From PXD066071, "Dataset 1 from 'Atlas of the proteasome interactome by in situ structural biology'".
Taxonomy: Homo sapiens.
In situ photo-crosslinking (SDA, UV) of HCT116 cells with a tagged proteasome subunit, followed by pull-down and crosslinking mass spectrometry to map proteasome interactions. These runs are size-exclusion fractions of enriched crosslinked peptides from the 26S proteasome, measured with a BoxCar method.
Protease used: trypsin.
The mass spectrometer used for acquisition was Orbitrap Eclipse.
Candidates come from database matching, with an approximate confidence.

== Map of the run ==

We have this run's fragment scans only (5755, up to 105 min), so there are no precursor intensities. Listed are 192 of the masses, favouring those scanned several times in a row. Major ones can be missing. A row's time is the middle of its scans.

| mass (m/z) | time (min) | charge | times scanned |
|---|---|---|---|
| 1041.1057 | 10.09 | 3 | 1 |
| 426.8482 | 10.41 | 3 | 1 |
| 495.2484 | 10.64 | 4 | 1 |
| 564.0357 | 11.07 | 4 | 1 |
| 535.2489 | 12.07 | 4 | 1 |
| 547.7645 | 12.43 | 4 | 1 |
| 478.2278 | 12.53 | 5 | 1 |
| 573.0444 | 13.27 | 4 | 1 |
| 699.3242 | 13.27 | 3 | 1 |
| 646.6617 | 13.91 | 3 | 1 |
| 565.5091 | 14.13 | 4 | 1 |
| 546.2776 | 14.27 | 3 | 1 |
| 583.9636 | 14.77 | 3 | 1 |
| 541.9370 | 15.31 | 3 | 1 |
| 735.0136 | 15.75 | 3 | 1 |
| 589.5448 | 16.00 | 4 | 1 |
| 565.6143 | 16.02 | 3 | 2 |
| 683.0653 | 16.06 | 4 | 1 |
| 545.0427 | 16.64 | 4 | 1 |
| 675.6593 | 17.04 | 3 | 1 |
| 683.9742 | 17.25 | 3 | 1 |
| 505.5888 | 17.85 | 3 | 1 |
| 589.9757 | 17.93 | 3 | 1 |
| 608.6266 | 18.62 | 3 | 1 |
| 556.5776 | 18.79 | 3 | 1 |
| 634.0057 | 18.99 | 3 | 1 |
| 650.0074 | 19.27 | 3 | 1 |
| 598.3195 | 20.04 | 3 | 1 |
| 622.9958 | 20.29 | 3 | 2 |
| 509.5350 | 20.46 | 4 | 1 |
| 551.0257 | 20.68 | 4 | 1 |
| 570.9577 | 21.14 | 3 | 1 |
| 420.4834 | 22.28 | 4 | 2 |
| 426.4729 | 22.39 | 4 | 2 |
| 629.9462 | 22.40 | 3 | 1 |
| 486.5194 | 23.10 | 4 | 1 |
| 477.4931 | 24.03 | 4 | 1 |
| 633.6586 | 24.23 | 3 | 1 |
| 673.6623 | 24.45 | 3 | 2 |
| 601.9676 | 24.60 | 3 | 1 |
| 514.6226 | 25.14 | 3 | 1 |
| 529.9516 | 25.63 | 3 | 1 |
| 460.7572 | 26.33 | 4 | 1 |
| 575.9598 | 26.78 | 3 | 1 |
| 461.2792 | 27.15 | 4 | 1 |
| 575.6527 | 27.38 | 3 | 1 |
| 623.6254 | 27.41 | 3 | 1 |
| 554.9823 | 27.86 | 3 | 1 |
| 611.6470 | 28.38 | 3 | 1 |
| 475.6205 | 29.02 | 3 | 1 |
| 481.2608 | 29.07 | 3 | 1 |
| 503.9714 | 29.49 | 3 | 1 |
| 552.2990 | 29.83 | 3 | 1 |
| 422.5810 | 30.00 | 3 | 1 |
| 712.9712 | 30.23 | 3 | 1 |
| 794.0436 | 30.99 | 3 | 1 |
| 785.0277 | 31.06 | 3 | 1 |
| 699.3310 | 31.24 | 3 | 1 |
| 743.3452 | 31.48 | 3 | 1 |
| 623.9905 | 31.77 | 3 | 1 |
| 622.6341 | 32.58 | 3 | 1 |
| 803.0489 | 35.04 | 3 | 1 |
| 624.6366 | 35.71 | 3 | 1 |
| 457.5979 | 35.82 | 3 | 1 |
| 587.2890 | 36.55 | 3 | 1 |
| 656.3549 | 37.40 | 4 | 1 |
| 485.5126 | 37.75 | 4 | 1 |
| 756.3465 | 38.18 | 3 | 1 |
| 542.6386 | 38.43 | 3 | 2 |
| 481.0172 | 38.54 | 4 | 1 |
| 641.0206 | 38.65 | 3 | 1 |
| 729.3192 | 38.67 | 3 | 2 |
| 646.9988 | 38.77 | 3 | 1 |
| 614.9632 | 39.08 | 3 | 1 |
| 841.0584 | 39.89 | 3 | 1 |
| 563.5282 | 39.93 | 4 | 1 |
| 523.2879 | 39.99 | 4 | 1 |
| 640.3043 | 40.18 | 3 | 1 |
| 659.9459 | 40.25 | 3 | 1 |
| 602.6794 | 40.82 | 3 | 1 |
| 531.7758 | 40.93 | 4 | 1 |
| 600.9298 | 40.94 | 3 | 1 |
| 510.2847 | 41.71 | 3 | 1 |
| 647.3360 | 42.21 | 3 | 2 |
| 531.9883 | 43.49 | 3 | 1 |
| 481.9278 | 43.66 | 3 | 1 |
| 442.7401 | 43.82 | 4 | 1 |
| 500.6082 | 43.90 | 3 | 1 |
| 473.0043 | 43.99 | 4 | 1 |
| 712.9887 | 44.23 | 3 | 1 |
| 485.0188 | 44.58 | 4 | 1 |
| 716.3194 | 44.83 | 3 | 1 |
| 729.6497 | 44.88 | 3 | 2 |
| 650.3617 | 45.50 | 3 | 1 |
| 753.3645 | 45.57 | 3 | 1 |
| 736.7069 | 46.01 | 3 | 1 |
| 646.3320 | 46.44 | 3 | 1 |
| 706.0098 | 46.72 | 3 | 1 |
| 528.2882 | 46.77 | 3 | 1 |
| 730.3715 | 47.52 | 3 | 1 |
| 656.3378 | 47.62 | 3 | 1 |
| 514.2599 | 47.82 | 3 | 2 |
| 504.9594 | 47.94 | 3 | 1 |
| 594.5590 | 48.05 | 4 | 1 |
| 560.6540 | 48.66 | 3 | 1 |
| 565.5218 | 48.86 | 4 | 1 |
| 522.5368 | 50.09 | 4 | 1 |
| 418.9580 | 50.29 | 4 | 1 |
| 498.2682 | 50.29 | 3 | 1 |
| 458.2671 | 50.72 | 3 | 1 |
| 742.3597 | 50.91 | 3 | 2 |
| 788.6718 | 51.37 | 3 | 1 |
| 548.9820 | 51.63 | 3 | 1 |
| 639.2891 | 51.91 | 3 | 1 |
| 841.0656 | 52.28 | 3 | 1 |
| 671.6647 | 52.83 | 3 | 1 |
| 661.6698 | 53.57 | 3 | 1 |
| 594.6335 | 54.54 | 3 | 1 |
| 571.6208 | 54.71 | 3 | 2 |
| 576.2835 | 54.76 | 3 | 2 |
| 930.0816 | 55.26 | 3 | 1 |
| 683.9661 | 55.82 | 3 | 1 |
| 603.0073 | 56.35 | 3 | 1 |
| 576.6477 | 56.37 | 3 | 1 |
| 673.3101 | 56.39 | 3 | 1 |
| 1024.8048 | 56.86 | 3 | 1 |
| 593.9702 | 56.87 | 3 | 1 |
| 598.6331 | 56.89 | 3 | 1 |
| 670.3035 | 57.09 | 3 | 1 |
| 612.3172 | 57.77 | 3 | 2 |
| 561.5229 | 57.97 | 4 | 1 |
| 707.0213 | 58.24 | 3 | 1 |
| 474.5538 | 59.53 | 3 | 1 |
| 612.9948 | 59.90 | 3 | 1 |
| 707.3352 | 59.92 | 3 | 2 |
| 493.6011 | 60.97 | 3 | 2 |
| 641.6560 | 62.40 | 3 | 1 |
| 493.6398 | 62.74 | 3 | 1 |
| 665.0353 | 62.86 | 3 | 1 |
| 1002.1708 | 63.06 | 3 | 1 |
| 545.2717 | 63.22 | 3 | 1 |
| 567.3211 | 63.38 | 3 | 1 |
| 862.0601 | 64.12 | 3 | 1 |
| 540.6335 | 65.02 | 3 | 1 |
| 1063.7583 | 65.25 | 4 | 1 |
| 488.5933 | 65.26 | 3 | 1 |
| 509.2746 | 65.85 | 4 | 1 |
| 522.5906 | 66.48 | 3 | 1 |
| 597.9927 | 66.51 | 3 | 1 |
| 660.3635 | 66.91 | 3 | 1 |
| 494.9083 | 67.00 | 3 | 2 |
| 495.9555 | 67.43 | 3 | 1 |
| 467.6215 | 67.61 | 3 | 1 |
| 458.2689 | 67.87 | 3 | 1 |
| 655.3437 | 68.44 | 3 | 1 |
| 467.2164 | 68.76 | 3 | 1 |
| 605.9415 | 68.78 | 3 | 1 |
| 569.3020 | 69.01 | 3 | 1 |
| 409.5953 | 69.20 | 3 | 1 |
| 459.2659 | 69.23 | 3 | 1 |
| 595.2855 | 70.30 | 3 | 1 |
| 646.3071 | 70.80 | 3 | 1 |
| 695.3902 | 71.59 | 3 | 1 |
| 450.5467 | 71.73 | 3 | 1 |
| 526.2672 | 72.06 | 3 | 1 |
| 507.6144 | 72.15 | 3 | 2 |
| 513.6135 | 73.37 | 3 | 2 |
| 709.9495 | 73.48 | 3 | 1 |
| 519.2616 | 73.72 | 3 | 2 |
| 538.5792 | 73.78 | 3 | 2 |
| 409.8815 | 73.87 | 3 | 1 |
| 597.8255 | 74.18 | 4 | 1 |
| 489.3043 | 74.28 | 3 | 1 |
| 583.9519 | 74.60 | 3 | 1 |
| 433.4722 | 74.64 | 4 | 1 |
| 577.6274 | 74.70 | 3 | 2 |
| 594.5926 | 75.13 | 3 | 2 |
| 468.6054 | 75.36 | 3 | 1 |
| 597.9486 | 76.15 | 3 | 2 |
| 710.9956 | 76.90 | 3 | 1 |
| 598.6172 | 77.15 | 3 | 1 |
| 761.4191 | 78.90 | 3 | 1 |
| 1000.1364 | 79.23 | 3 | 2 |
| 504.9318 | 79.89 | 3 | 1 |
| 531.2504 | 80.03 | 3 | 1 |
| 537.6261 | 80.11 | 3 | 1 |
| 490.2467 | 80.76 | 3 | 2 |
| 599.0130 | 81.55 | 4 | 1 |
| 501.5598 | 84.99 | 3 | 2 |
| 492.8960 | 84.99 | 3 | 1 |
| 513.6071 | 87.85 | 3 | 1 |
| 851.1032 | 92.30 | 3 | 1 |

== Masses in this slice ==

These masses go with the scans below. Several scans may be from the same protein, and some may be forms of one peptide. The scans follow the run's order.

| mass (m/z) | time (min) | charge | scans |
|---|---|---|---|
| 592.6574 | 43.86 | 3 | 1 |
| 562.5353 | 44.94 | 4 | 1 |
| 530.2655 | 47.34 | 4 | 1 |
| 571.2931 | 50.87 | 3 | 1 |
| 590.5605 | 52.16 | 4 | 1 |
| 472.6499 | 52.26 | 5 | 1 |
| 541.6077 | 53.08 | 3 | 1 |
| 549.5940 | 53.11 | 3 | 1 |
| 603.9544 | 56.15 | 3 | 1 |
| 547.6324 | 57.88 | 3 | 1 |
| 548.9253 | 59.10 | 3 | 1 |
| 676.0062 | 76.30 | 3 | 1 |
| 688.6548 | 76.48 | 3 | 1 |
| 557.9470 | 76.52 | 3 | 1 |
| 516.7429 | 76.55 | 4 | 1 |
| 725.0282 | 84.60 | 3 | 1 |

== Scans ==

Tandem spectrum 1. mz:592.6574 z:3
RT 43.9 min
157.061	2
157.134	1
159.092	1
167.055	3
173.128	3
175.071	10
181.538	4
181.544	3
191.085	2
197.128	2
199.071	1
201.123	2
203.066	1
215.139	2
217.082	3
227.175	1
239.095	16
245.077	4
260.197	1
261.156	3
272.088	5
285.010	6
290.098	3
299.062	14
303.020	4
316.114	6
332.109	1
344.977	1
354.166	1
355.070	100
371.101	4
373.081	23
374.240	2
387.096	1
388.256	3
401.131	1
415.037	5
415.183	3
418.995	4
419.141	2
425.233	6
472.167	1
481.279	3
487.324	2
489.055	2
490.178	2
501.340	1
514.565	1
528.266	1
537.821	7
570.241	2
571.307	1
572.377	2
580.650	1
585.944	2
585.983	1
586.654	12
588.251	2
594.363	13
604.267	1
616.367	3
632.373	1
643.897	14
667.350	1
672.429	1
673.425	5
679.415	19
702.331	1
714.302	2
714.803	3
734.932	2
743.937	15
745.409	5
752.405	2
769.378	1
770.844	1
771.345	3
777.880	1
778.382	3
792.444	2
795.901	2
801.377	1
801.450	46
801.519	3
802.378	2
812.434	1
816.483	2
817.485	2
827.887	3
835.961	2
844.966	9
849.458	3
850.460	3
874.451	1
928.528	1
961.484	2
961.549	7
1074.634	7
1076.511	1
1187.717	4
Fragment ions: {"y2": 260.197, "y4": 388.256, "y5": 501.340, "y6": 572.377, "y7": 673.425, "y8": 801.519, "y9": 961.549, "y9++": 481.279, "y10": 1074.634, "y10++": 537.821, "y11": 1187.717, "y11++": 594.363, "y12++": 643.897, "y13++": 679.415, "y14++": 743.937, "y15++": 801.450, "y16++": 844.966, "b2": 175.071, "b3": 290.098, "b4": 419.141, "b5": 490.178, "b7": 702.331, "y14-H2O++": 734.932, "y15-H2O++": 792.444, "y16-H2O++": 835.961, "b2-H2O": 157.061, "b3-H2O": 272.088, "b4-H2O": 401.131, "b5-H2O": 472.167, "precursor-H2O+++": 586.654, "internal SD": 203.066, "internal DE-CO": 217.082, "internal IL": 227.175, "internal DE": 245.077, "internal DEA": 316.114, "internal SDE": 332.109, "internal DEAV": 415.183}
Ranked matches: {"SSDEAVILC(+57.02)KTAIGALK": "very high, 99%"}
Protein: 26S proteasome non-ATPase regulatory subunit 13 (PSMD13, Q9UNM6)

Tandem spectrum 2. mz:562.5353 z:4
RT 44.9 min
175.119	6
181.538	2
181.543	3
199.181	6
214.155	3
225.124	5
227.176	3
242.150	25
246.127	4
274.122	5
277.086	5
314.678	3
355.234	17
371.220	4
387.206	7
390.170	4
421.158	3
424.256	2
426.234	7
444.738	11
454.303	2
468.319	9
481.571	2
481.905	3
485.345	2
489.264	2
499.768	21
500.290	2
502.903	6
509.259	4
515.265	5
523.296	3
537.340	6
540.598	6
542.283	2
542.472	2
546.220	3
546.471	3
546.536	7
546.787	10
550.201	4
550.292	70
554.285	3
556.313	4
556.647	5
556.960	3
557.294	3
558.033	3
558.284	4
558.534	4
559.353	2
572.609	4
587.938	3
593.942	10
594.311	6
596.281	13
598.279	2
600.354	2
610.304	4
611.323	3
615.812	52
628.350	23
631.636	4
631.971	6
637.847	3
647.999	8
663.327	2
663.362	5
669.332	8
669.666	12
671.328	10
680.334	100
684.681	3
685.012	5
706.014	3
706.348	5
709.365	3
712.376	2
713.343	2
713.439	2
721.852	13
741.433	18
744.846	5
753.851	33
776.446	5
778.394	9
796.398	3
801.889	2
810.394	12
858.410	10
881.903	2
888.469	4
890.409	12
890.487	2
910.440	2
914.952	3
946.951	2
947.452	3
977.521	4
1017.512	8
Fragment ions: {"y1": 175.119, "y5": 594.311, "y7++": 426.234, "y8++": 499.768, "y9++": 550.292, "y10++": 615.812, "y11++": 680.334, "y12++": 753.851, "y12+++": 502.903, "y13++": 810.394, "y13+++": 540.598, "y14++": 890.409, "y14+++": 593.942, "y15++": 946.951, "y15+++": 631.636, "y16+++": 669.332, "b2": 242.150, "b3": 355.234, "b4": 468.319, "b5": 628.350, "b6": 741.433, "b7": 888.469, "b8": 1017.512, "y11-H2O++": 671.328, "y12-CH4SO++": 721.852, "y12-H2O++": 744.846, "y13-CH4SO++": 778.394, "y14-CH4SO++": 858.410, "y14-NH3++": 881.903, "y15-CH4SO++": 914.952, "b2-NH3": 225.124, "b5-NH3": 611.323, "a2": 214.155, "a5": 600.354, "a6": 713.439, "precursor-CH4SO++++": 546.536, "precursor-H2O++++": 558.033, "precursor-NH3++++": 558.284, "internal LL-CO": 199.181, "internal LL": 227.176, "internal LC(+57.02)-CO": 246.127, "internal LC(+57.02)": 274.122, "internal M(+15.99)E": 277.086, "internal LLC(+57.02)": 387.206, "internal LM(+15.99)E": 390.170, "internal C(+57.02)LM(+15.99)": 421.158, "internal LLC(+57.02)L": 500.290, "internal QLLC(+57.02)": 515.265, "internal C(+57.02)LM(+15.99)E": 550.201, "precursor-CH4SO++++ M+1": 546.787, "precursor-NH3++++ M+1": 558.534, "y15+++ M+1": 631.971, "y16+++ M+1": 669.666, "y15++ M+1": 947.452}
Ranked matches: {"IQLLC(+57.02)LM(+15.99)EMTFTRPANHR": "very high, 99%"}
Protein: 26S proteasome non-ATPase regulatory subunit 13 (PSMD13, Q9UNM6)

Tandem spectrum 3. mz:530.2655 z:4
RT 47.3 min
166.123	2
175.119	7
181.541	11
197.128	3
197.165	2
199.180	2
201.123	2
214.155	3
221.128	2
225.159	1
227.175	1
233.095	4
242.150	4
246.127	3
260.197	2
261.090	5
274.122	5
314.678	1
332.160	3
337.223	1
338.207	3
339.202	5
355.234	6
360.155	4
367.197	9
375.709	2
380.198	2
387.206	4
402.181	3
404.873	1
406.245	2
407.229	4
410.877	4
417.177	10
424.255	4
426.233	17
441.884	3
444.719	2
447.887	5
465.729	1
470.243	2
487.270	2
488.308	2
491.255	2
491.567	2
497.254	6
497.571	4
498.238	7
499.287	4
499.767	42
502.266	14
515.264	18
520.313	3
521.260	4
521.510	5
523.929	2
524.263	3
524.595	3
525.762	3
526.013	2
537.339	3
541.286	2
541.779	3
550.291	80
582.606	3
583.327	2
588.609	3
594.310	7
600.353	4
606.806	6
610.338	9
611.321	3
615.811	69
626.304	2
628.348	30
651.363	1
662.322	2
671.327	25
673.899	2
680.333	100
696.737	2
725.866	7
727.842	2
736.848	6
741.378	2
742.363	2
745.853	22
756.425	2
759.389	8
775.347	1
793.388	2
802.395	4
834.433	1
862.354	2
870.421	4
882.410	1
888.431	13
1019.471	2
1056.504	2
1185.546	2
Relative to scan 2, the neutral mass is about 129.08 Da lighter. Recurring here: scan 2's y1, y5, y7++, y8++, y9++, y10++ and y11++. Moved by the same mass, divided by the ion's charge: that scan's b7 to 759.389 (b6 here), b8 to 888.431 (b7 here), y13++ to 745.853 (y12++ here), y13+++ to 497.571 (y12+++ here), y15++ to 882.410 (y14++ here).
Fragment ions: {"y1": 175.119, "y4": 497.254, "y5": 594.310, "y6++": 375.709, "y7++": 426.233, "y8++": 499.767, "y9++": 550.291, "y9+++": 367.197, "y10++": 615.811, "y10+++": 410.877, "y11++": 680.333, "y12++": 745.853, "y12+++": 497.571, "y13++": 802.395, "y14++": 882.410, "y14+++": 588.609, "y15+++": 626.304, "b2": 242.150, "b3": 355.234, "b4": 515.264, "b5": 628.348, "b6": 759.389, "b7": 888.431, "b8": 1019.471, "y7-NH3": 834.433, "y8-NH3++": 491.255, "y9-H2O++": 541.286, "y9-NH3++": 541.779, "y10-H2O++": 606.806, "y11-H2O++": 671.327, "y12-H2O++": 736.848, "y13-H2O++": 793.388, "b3-H2O": 337.223, "b3-NH3": 338.207, "b4-NH3": 498.238, "b5-H2O": 610.338, "b5-NH3": 611.321, "b6-H2O": 741.378, "b6-NH3": 742.363, "b7-H2O": 870.421, "a2": 214.155, "a4": 487.270, "a5": 600.353, "precursor-H2O++++": 525.762, "precursor-NH3++++": 526.013, "internal LL-CO": 199.180, "internal LL": 227.175, "internal MT": 233.095, "internal LC(+57.02)-CO": 246.127, "internal ME": 261.090, "internal LC(+57.02)": 274.122, "internal LLC(+57.02)": 387.206}
Ranked matches: {"QLLC(+57.02)LMEMTFTRPANHR": "very high, 99%"}
Protein: 26S proteasome non-ATPase regulatory subunit 13 (PSMD13, Q9UNM6)

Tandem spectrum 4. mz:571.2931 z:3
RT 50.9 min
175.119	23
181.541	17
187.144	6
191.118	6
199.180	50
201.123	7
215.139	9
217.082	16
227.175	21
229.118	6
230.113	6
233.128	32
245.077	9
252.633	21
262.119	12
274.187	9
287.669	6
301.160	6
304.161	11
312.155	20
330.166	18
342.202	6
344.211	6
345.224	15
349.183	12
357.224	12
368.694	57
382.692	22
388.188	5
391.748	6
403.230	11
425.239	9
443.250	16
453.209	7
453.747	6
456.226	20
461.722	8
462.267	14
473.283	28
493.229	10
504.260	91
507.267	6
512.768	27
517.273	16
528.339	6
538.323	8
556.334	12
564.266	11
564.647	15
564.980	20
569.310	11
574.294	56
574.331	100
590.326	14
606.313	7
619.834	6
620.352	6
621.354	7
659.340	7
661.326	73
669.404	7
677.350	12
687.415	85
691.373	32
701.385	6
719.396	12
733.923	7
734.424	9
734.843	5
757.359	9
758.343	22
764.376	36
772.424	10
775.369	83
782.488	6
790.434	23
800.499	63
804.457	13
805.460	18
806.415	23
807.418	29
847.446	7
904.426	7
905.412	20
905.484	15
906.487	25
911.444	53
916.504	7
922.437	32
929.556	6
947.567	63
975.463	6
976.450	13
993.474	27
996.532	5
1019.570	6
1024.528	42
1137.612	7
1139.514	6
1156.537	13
Fragment ions: {"y1": 175.119, "y2": 304.161, "y3": 403.230, "y4": 517.273, "y5": 574.294, "y6": 661.326, "y7": 775.369, "y7++": 388.188, "y8": 922.437, "y8++": 461.722, "y9": 993.474, "y10": 1156.537, "b2": 227.175, "b3": 342.202, "b4": 443.250, "b5": 556.334, "b6": 719.396, "b7": 790.434, "y7-H2O": 757.359, "y7-NH3": 758.343, "y8-H2O": 904.426, "y8-NH3": 905.412, "y8-NH3++": 453.209, "y9-H2O": 975.463, "y9-NH3": 976.450, "y10-NH3": 1139.514, "y13-NH3++": 734.843, "b4-H2O": 425.239, "b5-H2O": 538.323, "b6-H2O": 701.385, "b7-H2O": 772.424, "a2": 199.180, "a5": 528.339, "internal IDT-H2O": 312.155, "internal IDT": 330.166, "internal DTLY": 493.229}
Ranked matches: {"LIDTLYAFNSGNVER": "very high, 99%"}
Protein: 26S proteasome non-ATPase regulatory subunit 13 (PSMD13, Q9UNM6)

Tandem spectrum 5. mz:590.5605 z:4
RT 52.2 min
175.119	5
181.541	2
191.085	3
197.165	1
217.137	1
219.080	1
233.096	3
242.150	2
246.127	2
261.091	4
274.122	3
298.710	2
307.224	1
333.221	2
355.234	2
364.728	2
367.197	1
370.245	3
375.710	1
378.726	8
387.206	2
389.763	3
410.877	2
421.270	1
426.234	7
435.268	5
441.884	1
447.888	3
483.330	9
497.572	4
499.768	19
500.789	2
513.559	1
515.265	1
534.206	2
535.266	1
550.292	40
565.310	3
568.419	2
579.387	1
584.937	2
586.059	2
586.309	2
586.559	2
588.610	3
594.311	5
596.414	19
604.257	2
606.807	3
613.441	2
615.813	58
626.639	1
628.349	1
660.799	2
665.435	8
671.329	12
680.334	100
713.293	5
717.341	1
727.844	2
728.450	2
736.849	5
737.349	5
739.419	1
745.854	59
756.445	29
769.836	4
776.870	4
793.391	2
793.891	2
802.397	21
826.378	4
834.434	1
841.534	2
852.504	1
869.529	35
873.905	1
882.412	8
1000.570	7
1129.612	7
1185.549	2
Compared with scan 3, the neutral mass is about 241.18 Da heavier. Recurring here: that scan's y10++, y10+++, y11++, y12++, y12+++, y13++, y14++ and y14+++. Moved by the same mass: scan 3's b2 to 483.330 (b4 here), b3 to 596.414 (b5 here), b4 to 756.445 (b6 here), b5 to 869.529 (b7 here), b6 to 1000.570 (b8 here).
Fragment ions: {"y1": 175.119, "y5": 594.311, "y6++": 375.710, "y7++": 426.234, "y8++": 499.768, "y9++": 550.292, "y9+++": 367.197, "y10++": 615.813, "y10+++": 410.877, "y11++": 680.334, "y12++": 745.854, "y12+++": 497.572, "y13++": 802.397, "y13+++": 535.266, "y14++": 882.412, "y14+++": 588.610, "b3": 370.245, "b4": 483.330, "b5": 596.414, "b5++": 298.710, "b6": 756.445, "b6++": 378.726, "b7": 869.529, "b7++": 435.268, "b8": 1000.570, "b8++": 500.789, "b9": 1129.612, "b9++": 565.310, "y7-NH3": 834.434, "y10-H2O++": 606.807, "y11-H2O++": 671.329, "y12-H2O++": 736.849, "y13-H2O++": 793.391, "y13-NH3++": 793.891, "y14-NH3++": 873.905, "b5-NH3": 579.387, "b6-NH3": 739.419, "b7-NH3": 852.504, "a5": 568.419, "a6": 728.450, "a7": 841.534, "precursor-H2O++++": 586.059, "precursor-NH3++++": 586.309, "internal MT": 233.096, "internal IQ": 242.150, "internal LC(+57.02)-CO": 246.127, "internal ME": 261.091, "internal LC(+57.02)": 274.122, "internal IQL": 355.234, "internal LLC(+57.02)": 387.206, "internal QLLC(+57.02)": 515.265, "internal C(+57.02)LME": 534.206, "precursor-NH3++++ M+1": 586.559, "y12-H2O++ M+1": 737.349}
Ranked matches: {"KIQLLC(+57.02)LMEMTFTRPANHR": "very high, 99%"}
Protein: 26S proteasome non-ATPase regulatory subunit 13 (PSMD13, Q9UNM6)

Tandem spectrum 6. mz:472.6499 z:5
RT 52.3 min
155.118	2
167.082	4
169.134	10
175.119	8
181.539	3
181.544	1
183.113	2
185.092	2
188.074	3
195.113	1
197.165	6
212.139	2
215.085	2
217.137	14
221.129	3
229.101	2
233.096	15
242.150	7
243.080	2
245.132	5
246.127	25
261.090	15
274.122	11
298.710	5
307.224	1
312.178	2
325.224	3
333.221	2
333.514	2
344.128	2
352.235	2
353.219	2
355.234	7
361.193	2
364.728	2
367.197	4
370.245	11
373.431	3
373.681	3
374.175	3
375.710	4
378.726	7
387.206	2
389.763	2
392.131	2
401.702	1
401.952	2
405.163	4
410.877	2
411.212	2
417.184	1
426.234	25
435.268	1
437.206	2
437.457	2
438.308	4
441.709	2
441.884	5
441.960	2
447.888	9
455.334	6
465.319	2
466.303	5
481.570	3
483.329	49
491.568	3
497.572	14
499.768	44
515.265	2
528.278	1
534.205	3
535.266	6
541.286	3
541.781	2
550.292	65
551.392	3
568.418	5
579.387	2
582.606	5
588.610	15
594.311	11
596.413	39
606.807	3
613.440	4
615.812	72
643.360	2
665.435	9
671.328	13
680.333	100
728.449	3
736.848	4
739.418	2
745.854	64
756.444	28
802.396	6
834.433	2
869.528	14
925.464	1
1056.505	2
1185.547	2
The same neutral mass as scan 5, in a different charge state and at about the same time. Recurring here: scan 5's y10++, y10+++, y11++, y12++, y12+++, y13++, y13+++ and y14+++.
Fragment ions: {"y1": 175.119, "y2": 312.178, "y5": 594.311, "y6++": 375.710, "y7++": 426.234, "y8++": 499.768, "y8+++": 333.514, "y9++": 550.292, "y9+++": 367.197, "y10++": 615.812, "y10+++": 410.877, "y11++": 680.333, "y12++": 745.854, "y12+++": 497.572, "y13++": 802.396, "y13+++": 535.266, "y14+++": 588.610, "b3": 370.245, "b4": 483.329, "b5": 596.413, "b5++": 298.710, "b6": 756.444, "b6++": 378.726, "b7": 869.528, "b7++": 435.268, "y7-NH3": 834.433, "y9-H2O++": 541.286, "y9-NH3++": 541.781, "y10-H2O++": 606.807, "y11-H2O++": 671.328, "y12-H2O++": 736.848, "b3-H2O": 352.235, "b3-NH3": 353.219, "b4-H2O": 465.319, "b4-NH3": 466.303, "b5-NH3": 579.387, "b6-NH3": 739.418, "a4": 455.334, "a5": 568.418, "a6": 728.449, "internal MT-H2O": 215.085, "internal LM-CO": 217.137, "internal MT": 233.096, "internal IQ": 242.150, "internal ME-H2O": 243.080, "internal LM": 245.132, "internal LC(+57.02)-CO": 246.127, "internal ME": 261.090, "internal LC(+57.02)": 274.122, "internal IQL": 355.234, "internal LME": 374.175, "internal LLC(+57.02)": 387.206, "internal MEM": 392.131, "internal C(+57.02)LM": 405.163, "internal QLLC(+57.02)": 515.265, "internal C(+57.02)LME": 534.205, "y10+++ M+1": 411.212}
Ranked matches: {"KIQLLC(+57.02)LMEMTFTRPANHR": "very high, 99%"}
Protein: 26S proteasome non-ATPase regulatory subunit 13 (PSMD13, Q9UNM6)

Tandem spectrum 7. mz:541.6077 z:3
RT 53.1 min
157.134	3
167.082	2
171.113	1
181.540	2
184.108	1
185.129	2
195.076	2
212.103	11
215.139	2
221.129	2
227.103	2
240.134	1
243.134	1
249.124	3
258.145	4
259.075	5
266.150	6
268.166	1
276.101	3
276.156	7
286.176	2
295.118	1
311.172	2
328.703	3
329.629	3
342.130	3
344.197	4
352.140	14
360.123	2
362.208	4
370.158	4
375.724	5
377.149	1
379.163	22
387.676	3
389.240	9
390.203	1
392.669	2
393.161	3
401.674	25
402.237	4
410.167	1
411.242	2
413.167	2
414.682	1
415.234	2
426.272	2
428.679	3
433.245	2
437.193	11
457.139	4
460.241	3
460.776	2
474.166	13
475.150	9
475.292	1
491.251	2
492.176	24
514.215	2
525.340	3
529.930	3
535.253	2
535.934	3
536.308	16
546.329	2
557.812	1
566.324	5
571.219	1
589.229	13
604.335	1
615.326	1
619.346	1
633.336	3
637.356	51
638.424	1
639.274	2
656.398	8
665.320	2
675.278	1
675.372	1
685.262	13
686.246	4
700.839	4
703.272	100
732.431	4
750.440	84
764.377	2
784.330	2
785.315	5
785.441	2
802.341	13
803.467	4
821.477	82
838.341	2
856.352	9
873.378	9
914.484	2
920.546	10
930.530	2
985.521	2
Fragment ions: {"y2": 276.156, "y3": 389.240, "y4": 536.308, "y5": 637.356, "y6": 750.440, "y6++": 375.724, "y7": 821.477, "y7++": 411.242, "y8": 920.546, "y8++": 460.776, "y10++": 566.324, "b2": 276.101, "b3": 377.149, "b4": 492.176, "b5": 589.229, "b6": 703.272, "b7": 802.341, "b8": 873.378, "y2-H2O": 258.145, "y5-H2O": 619.346, "y6-H2O": 732.431, "y7-H2O": 803.467, "y7-H2O++": 402.237, "y10-NH3++": 557.812, "y11-NH3++": 615.326, "b2-CH4SO": 212.103, "b2-NH3": 259.075, "b3-NH3": 360.123, "b4-H2O": 474.166, "b4-NH3": 475.150, "b5-H2O": 571.219, "b6-CH4SO": 639.274, "b6-H2O": 685.262, "b6-NH3": 686.246, "b7-H2O": 784.330, "b7-NH3": 785.315, "b8-NH3": 856.352, "a6": 675.278, "precursor-NH3+++": 535.934, "internal AL-CO": 157.134, "internal VA": 171.113, "internal AL": 185.129, "internal LT": 215.139, "internal TF-CO": 221.129, "internal LE": 243.134, "internal TF": 249.124, "internal ALT-H2O": 268.166, "internal ALT": 286.176, "internal PNV": 311.172, "internal LTF-H2O": 344.197, "internal LTF": 362.208, "internal FLE": 390.203, "internal ALTF": 433.245, "internal LTFL": 475.292, "internal TFLE": 491.251}
Ranked matches: {"QM(+15.99)TDPNVALTFLEK": "very high, 99%"}
Protein: 26S proteasome non-ATPase regulatory subunit 13 (PSMD13, Q9UNM6)

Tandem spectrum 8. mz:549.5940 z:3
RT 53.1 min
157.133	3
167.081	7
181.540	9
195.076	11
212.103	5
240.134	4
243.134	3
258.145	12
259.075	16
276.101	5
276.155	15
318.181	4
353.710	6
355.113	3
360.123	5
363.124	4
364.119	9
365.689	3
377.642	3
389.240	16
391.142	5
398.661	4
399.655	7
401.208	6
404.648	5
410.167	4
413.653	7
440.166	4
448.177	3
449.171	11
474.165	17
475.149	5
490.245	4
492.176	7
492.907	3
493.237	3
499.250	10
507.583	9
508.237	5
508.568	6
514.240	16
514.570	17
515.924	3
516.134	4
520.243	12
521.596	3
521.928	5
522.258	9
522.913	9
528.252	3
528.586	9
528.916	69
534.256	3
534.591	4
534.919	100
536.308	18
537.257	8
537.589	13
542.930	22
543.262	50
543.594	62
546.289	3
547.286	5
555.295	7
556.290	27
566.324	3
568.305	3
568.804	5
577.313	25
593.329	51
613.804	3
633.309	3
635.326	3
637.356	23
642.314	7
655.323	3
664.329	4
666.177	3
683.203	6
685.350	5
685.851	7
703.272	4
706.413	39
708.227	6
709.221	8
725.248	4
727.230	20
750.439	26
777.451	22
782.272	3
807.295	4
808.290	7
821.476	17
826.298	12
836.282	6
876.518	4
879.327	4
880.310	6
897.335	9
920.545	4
Relative to scan 7, this peptide measures about 23.96 Da heavier. Shared peaks include scan 7's y2, y3, y4, y5, y6, y7, y8 and y10++. Shifted by that mass: that scan's b4 to 516.134, b6 to 727.230, b7 to 826.298, b8 to 897.335.
Fragment ions: {"y2": 276.155, "y3": 389.240, "y4": 536.308, "y5": 637.356, "y6": 750.439, "y7": 821.476, "y8": 920.545, "y10++": 566.324, "b2": 276.101, "b4": 516.134, "b6": 727.230, "b7": 826.298, "b8": 897.335, "y2-H2O": 258.145, "b2-CH4SO": 212.103, "b2-NH3": 259.075, "b3-NH3": 360.123, "b6-H2O": 709.221, "b7-H2O": 808.290, "b8-H2O": 879.327, "b8-NH3": 880.310, "precursor-H2O+++": 543.594}
Ranked matches: {"QM(+15.99)TDPNVALTFLEK with an aluminium ion in place of three protons (+23.958 Da) (unlocalised)": "high, 90%"}
Protein: 26S proteasome non-ATPase regulatory subunit 13 (PSMD13, Q9UNM6)

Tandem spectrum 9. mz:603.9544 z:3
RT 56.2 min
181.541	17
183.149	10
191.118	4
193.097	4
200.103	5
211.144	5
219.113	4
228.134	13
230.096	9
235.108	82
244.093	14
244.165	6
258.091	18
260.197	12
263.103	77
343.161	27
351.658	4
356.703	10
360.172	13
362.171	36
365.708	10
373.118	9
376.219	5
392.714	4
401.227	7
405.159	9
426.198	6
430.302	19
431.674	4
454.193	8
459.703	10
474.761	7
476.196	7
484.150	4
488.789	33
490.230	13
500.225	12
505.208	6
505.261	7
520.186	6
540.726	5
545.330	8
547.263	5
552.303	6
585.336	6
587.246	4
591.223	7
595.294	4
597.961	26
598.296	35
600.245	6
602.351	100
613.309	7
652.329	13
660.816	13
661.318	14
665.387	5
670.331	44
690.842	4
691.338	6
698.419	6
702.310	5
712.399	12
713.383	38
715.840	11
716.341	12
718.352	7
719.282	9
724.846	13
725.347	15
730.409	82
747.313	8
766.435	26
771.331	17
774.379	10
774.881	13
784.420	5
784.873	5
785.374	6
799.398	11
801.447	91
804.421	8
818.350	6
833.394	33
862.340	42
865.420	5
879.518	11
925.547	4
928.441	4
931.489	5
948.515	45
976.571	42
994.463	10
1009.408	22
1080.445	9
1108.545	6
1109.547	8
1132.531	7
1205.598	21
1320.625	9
Fragment ions: {"y2": 260.197, "y4": 430.302, "y5": 545.330, "y6": 602.351, "y7": 730.409, "y7++": 365.708, "y8": 801.447, "y8++": 401.227, "y9": 948.515, "y9++": 474.761, "y10": 1108.545, "y11": 1205.598, "y12": 1320.625, "y12++": 660.816, "y13++": 724.846, "y14++": 774.379, "b2": 263.103, "b3": 362.171, "b4": 490.230, "b6": 702.310, "b7": 862.340, "b8": 1009.408, "b9": 1080.445, "y7-H2O": 712.399, "y7-NH3": 713.383, "y7-H2O++": 356.703, "y8-NH3": 784.420, "y8-NH3++": 392.714, "y9-NH3": 931.489, "y13-H2O++": 715.840, "b5-H2O": 587.246, "a2": 235.108, "internal FA-CO": 191.118, "internal AQ": 200.103, "internal FA": 219.113, "internal VQ": 228.134, "internal PC(+57.02)-CO": 230.096, "internal QD": 244.093, "internal PC(+57.02)": 258.091, "internal VQD": 343.161, "internal DPC(+57.02)": 373.118, "internal PC(+57.02)F": 405.159, "internal PC(+57.02)FA": 476.196, "internal DPC(+57.02)F": 520.186, "y12++ M+1": 661.318, "y13-H2O++ M+1": 716.341, "y13++ M+1": 725.347, "y14++ M+1": 774.881, "y10 M+1": 1109.547}
Ranked matches: {"DFVQDPC(+57.02)FAQGDGLIK": "very high, 99%"}
Protein: 26S proteasome non-ATPase regulatory subunit 13 (PSMD13, Q9UNM6)

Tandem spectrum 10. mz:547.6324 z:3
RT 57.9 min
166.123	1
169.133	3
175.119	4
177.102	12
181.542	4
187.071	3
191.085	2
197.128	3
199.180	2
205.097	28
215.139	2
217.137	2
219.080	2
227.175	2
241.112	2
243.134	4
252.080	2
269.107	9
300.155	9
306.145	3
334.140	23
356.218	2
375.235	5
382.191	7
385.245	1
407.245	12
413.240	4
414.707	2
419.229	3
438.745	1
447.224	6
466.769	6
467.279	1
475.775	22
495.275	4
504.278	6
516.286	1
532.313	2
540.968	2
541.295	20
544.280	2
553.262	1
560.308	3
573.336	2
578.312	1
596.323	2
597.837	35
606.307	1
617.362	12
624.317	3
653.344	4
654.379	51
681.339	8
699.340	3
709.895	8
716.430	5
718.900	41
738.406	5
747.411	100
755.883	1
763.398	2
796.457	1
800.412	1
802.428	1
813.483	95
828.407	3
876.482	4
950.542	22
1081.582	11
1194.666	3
Fragment ions: {"y1": 175.119, "y3": 375.235, "y4": 504.278, "y5": 617.362, "y6": 716.430, "y7": 813.483, "y7++": 407.245, "y8": 950.542, "y8++": 475.775, "y9": 1081.582, "y9++": 541.295, "y10": 1194.666, "y10++": 597.837, "y11++": 654.379, "y12++": 718.900, "y13++": 747.411, "b2": 205.097, "b3": 334.140, "b4": 447.224, "b5": 560.308, "b7": 828.407, "b7++": 414.707, "y7-NH3": 796.457, "y8-H2O++": 466.769, "y12-H2O++": 709.895, "y13-H2O++": 738.406, "a2": 177.102, "a3": 306.145, "a4": 419.229, "a5": 532.313, "a7": 800.412, "internal PV-CO": 169.133, "internal GE": 187.071, "internal PV": 197.128, "internal LL-CO": 199.180, "internal EL-CO": 215.139, "internal LL": 227.175, "internal MH-CO": 241.112, "internal EL": 243.134, "internal MH": 269.107, "internal GEL": 300.155, "internal ELL": 356.218, "internal LMH": 382.191, "internal GELL": 413.240, "internal LLMH": 495.275}
Ranked matches: {"FGELLMHPVLESLR": "very high, 99%"}
Protein: 26S proteasome non-ATPase regulatory subunit 13 (PSMD13, Q9UNM6)

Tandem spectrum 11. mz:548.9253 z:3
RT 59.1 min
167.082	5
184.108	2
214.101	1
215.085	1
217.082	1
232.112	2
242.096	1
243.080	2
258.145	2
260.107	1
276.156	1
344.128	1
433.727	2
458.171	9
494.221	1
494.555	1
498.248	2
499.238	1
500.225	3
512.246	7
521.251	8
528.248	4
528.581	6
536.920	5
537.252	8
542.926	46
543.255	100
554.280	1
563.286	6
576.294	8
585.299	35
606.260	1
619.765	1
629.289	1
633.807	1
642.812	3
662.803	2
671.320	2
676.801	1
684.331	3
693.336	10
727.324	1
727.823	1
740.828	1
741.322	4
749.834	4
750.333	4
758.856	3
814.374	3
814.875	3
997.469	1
Fragment ions: {"y2": 276.156, "y11++": 642.812, "y12++": 693.336, "y13++": 758.856, "b2": 260.107, "y2-H2O": 258.145, "y11-H2O++": 633.807, "y12-H2O++": 684.331, "b2-H2O": 242.096, "b2-NH3": 243.080, "b3-NH3": 344.128, "a2": 232.112, "precursor-H2O+++": 542.926, "precursor-NH3+++": 543.255}
Ranked matches: {"QMTDPNVALTFLEK, carrying a calcium ion in place of two protons (+37.947 Da) at an undetermined site": "low, 40%", "other": "low, 60%"}
Protein: 26S proteasome non-ATPase regulatory subunit 13 (PSMD13, Q9UNM6), if the peptide is right

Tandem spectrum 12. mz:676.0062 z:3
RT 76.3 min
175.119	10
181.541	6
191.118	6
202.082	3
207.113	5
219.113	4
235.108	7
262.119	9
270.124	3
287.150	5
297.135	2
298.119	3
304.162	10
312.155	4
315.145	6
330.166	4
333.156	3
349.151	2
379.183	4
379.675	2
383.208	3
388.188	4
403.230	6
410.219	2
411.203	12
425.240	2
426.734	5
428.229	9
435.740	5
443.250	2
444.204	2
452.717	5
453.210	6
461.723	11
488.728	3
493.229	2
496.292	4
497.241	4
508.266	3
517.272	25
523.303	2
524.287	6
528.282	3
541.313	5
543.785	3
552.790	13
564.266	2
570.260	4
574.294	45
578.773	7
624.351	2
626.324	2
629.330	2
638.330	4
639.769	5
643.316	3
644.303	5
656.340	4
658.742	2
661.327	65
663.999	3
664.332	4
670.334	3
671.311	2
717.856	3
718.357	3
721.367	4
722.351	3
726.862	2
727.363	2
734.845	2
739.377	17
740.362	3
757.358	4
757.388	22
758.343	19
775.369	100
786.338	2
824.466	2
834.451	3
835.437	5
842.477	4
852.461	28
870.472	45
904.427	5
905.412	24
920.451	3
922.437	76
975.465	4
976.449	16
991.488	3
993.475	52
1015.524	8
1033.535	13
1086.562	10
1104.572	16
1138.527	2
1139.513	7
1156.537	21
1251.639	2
Against scan 4, this peptide measures about 314.14 Da heavier. Shared peaks include scan 4's y5, y6, y7, y7++, y8, y8++, y9 and y10. Moved by the same mass: scan 4's b2 to 541.313 (b4 here), b3 to 656.340 (b5 here), b4 to 757.388 (b6 here), b5 to 870.472 (b7 here), b6 to 1033.535 (b8 here).
Fragment ions: {"y1": 175.119, "y2": 304.162, "y3": 403.230, "y4": 517.272, "y5": 574.294, "y6": 661.327, "y7": 775.369, "y7++": 388.188, "y8": 922.437, "y8++": 461.723, "y9": 993.475, "y9++": 497.241, "y10": 1156.537, "y10++": 578.773, "b2": 315.145, "b3": 428.229, "b4": 541.313, "b5": 656.340, "b6": 757.388, "b7": 870.472, "b8": 1033.535, "b9": 1104.572, "b10": 1251.639, "y6-H2O": 643.316, "y6-NH3": 644.303, "y7-H2O": 757.358, "y7-NH3": 758.343, "y7-H2O++": 379.183, "y7-NH3++": 379.675, "y8-H2O": 904.427, "y8-NH3": 905.412, "y8-H2O++": 452.717, "y8-NH3++": 453.210, "y9-H2O": 975.465, "y9-NH3": 976.449, "y9-NH3++": 488.728, "y10-H2O": 1138.527, "y10-NH3": 1139.513, "y10-NH3++": 570.260, "y13-NH3++": 734.845, "b2-H2O": 297.135, "b2-NH3": 298.119, "b3-H2O": 410.219, "b3-NH3": 411.203, "b4-H2O": 523.303, "b4-NH3": 524.287, "b5-H2O": 638.330, "b6-H2O": 739.377, "b6-NH3": 740.362, "b7-H2O": 852.461, "b8-H2O": 1015.524, "b9-H2O": 1086.562, "a2": 287.150, "a7": 842.477, "precursor-NH3+++": 670.334, "internal AF-CO": 191.118, "internal NS": 202.082, "internal YA-CO": 207.113, "internal AF": 219.113, "internal YA": 235.108, "internal FN": 262.119, "internal IDT-H2O": 312.155, "internal IDT": 330.166, "internal AFN": 333.156, "internal FNS": 349.151, "internal LIDT": 443.250, "internal DTLY": 493.229, "internal WLID": 528.282}
Ranked matches: {"QWLIDTLYAFNSGNVER": "very high, 99%"}
Protein: 26S proteasome non-ATPase regulatory subunit 13 (PSMD13, Q9UNM6)

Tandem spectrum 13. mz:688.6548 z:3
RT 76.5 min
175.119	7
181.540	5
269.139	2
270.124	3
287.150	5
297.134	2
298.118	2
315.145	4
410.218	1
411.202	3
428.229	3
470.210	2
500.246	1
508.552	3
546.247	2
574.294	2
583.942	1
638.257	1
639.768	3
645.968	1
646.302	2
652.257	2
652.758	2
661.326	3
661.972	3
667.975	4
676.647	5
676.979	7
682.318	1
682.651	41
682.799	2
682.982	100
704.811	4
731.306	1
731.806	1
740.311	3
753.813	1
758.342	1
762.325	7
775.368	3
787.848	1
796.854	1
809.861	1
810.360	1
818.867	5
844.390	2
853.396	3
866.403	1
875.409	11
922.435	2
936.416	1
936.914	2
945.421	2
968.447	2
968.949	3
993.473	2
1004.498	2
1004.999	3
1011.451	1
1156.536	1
Compared with scan 12, the neutral mass is about 37.95 Da heavier. Shared peaks include scan 12's b3, y1, y5, y6, y7, y8, y9 and y10.
Fragment ions: {"y1": 175.119, "y5": 574.294, "y6": 661.326, "y7": 775.368, "y8": 922.435, "y9": 993.473, "y10": 1156.536, "y13++": 762.325, "y14++": 818.867, "y14+++": 546.247, "y15++": 875.409, "y15+++": 583.942, "y16++": 968.447, "y16+++": 645.968, "b2": 315.145, "b3": 428.229, "y4-NH3": 500.246, "y7-NH3": 758.342, "y13-NH3++": 753.813, "y14-H2O++": 809.861, "y14-NH3++": 810.360, "y15-H2O++": 866.403, "b2-H2O": 297.134, "b2-NH3": 298.118, "b3-H2O": 410.218, "b3-NH3": 411.202, "a2": 287.150, "precursor-H2O+++": 682.651, "precursor-NH3+++": 682.982, "y16+++ M+1": 646.302, "y16++ M+1": 968.949}
Ranked matches: {"QWLIDTLYAFNSGNVER and a calcium ion in place of two protons (+37.947 Da), position not fixed by the fragments": "high, 90%"}
Protein: 26S proteasome non-ATPase regulatory subunit 13 (PSMD13, Q9UNM6)

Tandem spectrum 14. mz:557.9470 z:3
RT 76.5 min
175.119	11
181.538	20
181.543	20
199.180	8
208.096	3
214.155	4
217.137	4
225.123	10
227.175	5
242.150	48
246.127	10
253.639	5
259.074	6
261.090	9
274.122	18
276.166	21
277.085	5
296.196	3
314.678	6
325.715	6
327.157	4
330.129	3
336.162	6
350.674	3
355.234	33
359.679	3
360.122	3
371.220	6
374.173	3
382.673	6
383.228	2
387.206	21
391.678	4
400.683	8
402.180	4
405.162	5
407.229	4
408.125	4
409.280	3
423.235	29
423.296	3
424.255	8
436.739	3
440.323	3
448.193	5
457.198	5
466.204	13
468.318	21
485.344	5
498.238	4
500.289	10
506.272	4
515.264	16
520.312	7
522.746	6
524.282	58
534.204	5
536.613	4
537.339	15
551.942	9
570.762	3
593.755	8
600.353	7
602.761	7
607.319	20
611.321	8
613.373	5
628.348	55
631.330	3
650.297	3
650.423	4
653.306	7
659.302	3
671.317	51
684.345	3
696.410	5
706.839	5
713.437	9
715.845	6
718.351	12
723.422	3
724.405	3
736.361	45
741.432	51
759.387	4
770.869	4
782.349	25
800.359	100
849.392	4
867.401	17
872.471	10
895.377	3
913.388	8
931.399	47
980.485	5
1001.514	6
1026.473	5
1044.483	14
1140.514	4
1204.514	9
Relative to scan 2, this peptide measures about 575.29 Da lighter. The peaks in common include scan 2's b2, b3, b4, b5, b6 and y1. Shifted by that mass, divided by the ion's charge: scan 2's y12++ to 466.204 (y7++ here), y13++ to 522.746 (y8++ here), y14++ to 602.761 (y9++ here), y15++ to 659.302 (y10++ here).
Fragment ions: {"y1": 175.119, "y2": 276.166, "y3": 423.235, "y4": 524.282, "y5": 671.317, "y5++": 336.162, "y6": 800.359, "y6++": 400.683, "y7": 931.399, "y7++": 466.204, "y8": 1044.483, "y8++": 522.746, "y9": 1204.514, "y9++": 602.761, "y10++": 659.302, "y11++": 715.845, "b2": 242.150, "b3": 355.234, "b4": 468.318, "b5": 628.348, "b6": 741.432, "b7": 872.471, "b8": 1001.514, "y4-H2O": 506.272, "y4-H2O++": 253.639, "y5-CH4SO": 607.319, "y5-H2O": 653.306, "y5-H2O++": 327.157, "y6-CH4SO": 736.361, "y6-H2O": 782.349, "y6-H2O++": 391.678, "y7-CH4SO": 867.401, "y7-H2O": 913.388, "y7-H2O++": 457.198, "y8-CH4SO": 980.485, "y8-H2O": 1026.473, "y9-CH4SO": 1140.514, "y9-CH4SO++": 570.762, "y9-H2O++": 593.755, "y10-H2O++": 650.297, "y11-H2O++": 706.839, "y12-H2O++": 770.869, "b2-NH3": 225.123, "b5-NH3": 611.321, "b6-H2O": 723.422, "b6-NH3": 724.405, "a2": 214.155, "a4": 440.323, "a5": 600.353, "a6": 713.437, "precursor-CH4SO+++": 536.613, "precursor-H2O+++": 551.942, "internal LL-CO": 199.180, "internal LL": 227.175, "internal LC(+57.02)-CO": 246.127, "internal EM(+15.99)-H2O": 259.074, "internal ME": 261.090, "internal LC(+57.02)": 274.122, "internal EM(+15.99)": 277.085, "internal LME": 374.173, "internal LLC(+57.02)": 387.206, "internal C(+57.02)LM": 405.162, "internal MEM(+15.99)": 408.125, "internal LLC(+57.02)L": 500.289, "internal QLLC(+57.02)": 515.264, "internal C(+57.02)LME": 534.204}
Ranked matches: {"IQLLC(+57.02)LMEM(+15.99)TFTR": "very high, 99%"}
Protein: 26S proteasome non-ATPase regulatory subunit 13 (PSMD13, Q9UNM6)

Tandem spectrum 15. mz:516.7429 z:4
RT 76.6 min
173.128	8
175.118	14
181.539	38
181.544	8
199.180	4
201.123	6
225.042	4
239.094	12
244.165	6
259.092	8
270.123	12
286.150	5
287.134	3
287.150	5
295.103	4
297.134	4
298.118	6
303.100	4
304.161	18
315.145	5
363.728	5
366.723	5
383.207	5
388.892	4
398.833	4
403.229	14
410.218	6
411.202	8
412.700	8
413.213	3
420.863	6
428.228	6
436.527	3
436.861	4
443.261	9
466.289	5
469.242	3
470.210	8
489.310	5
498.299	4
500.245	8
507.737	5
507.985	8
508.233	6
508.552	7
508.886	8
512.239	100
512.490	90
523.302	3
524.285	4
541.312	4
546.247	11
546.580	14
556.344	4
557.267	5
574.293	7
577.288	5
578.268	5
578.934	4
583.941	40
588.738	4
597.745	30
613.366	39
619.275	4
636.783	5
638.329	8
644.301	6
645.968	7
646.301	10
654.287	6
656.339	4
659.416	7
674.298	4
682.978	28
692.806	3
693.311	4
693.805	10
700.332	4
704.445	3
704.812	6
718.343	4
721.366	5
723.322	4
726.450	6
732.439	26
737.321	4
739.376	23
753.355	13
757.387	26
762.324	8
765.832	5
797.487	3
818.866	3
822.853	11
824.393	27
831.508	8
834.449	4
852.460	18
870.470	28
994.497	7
Fragment ions: -
Ranked matches: unknown

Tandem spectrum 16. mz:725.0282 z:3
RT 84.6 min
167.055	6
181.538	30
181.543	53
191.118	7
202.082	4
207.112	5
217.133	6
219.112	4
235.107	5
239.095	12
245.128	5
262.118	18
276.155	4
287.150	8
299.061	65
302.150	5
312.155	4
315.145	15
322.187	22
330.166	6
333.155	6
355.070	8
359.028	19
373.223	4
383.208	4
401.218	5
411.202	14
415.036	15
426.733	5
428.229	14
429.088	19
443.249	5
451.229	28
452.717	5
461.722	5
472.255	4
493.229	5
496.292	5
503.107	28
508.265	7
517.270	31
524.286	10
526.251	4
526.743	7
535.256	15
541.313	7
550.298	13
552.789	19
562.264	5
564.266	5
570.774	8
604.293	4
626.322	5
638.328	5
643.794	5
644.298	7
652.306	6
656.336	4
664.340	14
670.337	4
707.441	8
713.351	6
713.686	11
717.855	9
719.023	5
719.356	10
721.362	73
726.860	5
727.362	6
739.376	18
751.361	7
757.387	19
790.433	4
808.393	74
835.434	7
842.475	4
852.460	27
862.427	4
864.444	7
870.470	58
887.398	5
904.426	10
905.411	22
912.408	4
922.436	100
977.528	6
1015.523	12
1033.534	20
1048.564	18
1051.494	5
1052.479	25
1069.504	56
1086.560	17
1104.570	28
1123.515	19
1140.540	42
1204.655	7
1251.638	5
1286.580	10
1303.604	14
Compared with scan 12, the neutral mass is about 147.07 Da heavier. The peaks in common include scan 12's b3, b4, b5, b6, b7, b8, b9 and b10. Moved by the same mass: that scan's y1 to 322.187 (y2 here), y2 to 451.229 (y3 here), y3 to 550.298 (y4 here), y4 to 664.340 (y5 here), y5 to 721.362 (y6 here).
Fragment ions: {"y2": 322.187, "y3": 451.229, "y4": 550.298, "y5": 664.340, "y6": 721.362, "y7": 808.393, "y8": 922.436, "y8++": 461.722, "y9": 1069.504, "y9++": 535.256, "y10": 1140.540, "y10++": 570.774, "y11": 1303.604, "y11++": 652.306, "b2": 315.145, "b3": 428.229, "b4": 541.313, "b5": 656.336, "b6": 757.387, "b7": 870.470, "b8": 1033.534, "b9": 1104.570, "b10": 1251.638, "y8-H2O": 904.426, "y8-NH3": 905.411, "y8-H2O++": 452.717, "y9-H2O": 1051.494, "y9-NH3": 1052.479, "y9-H2O++": 526.251, "y9-NH3++": 526.743, "y10-NH3": 1123.515, "y10-NH3++": 562.264, "y11-NH3": 1286.580, "y11-NH3++": 643.794, "b3-NH3": 411.202, "b4-NH3": 524.286, "b5-H2O": 638.328, "b6-H2O": 739.376, "b7-H2O": 852.460, "b8-H2O": 1015.523, "b9-H2O": 1086.560, "a2": 287.150, "a7": 842.475, "precursor-H2O+++": 719.023, "precursor-NH3+++": 719.356, "internal AF-CO": 191.118, "internal NS": 202.082, "internal YA-CO": 207.112, "internal AF": 219.112, "internal YA": 235.107, "internal FN": 262.118, "internal IDT-H2O": 312.155, "internal IDT": 330.166, "internal AFN": 333.155, "internal LIDT": 443.249, "internal DTLY": 493.229}
Ranked matches: {"QWLIDTLYAFNSGNVERF": "very high, 99%"}
Protein: 26S proteasome non-ATPase regulatory subunit 13 (PSMD13, Q9UNM6)

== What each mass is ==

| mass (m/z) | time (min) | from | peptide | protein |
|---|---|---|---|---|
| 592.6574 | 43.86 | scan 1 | SSDEAVILC(+57.02)KTAIGALK | PSMD13 |
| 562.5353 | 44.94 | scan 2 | IQLLC(+57.02)LM(+15.99)EMTFTRPANHR | PSMD13 |
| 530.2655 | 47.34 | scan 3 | QLLC(+57.02)LMEMTFTRPANHR | PSMD13 |
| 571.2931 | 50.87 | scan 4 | LIDTLYAFNSGNVER | PSMD13 |
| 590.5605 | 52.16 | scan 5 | KIQLLC(+57.02)LMEMTFTRPANHR | PSMD13 |
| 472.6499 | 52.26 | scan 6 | KIQLLC(+57.02)LMEMTFTRPANHR | PSMD13 |
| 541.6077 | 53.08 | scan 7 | QM(+15.99)TDPNVALTFLEK | PSMD13 |
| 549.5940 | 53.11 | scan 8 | QM(+15.99)TDPNVALTFLEK with an aluminium ion in place of three protons (+23.958 Da) (unlocalised) | PSMD13 |
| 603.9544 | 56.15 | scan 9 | DFVQDPC(+57.02)FAQGDGLIK | PSMD13 |
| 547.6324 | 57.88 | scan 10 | FGELLMHPVLESLR | PSMD13 |
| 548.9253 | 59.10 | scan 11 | QMTDPNVALTFLEK plus a calcium ion in place of two protons (+37.947 Da), site not determined (only a guess) | PSMD13, if the peptide is right |
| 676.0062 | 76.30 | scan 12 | QWLIDTLYAFNSGNVER | PSMD13 |
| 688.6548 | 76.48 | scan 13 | QWLIDTLYAFNSGNVER and a calcium ion in place of two protons (+37.947 Da), position not fixed by the fragments | PSMD13 |
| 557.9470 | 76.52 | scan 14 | IQLLC(+57.02)LMEM(+15.99)TFTR | PSMD13 |
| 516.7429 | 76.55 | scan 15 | unassigned | - |
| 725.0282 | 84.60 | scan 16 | QWLIDTLYAFNSGNVERF | PSMD13 |

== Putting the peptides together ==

- Scans 1, 2, 3, 4, 5, 6, 7, 8, 9, 10, 12, 13, 14 and 16: 11 peptides of 26S proteasome non-ATPase regulatory subunit 13 (PSMD13, Q9UNM6). These scans cover residues 43-58, 86-99, 106-122, 213-226, 231-248 and 271-289 of its 376 residues. Scan 11 may belong here too.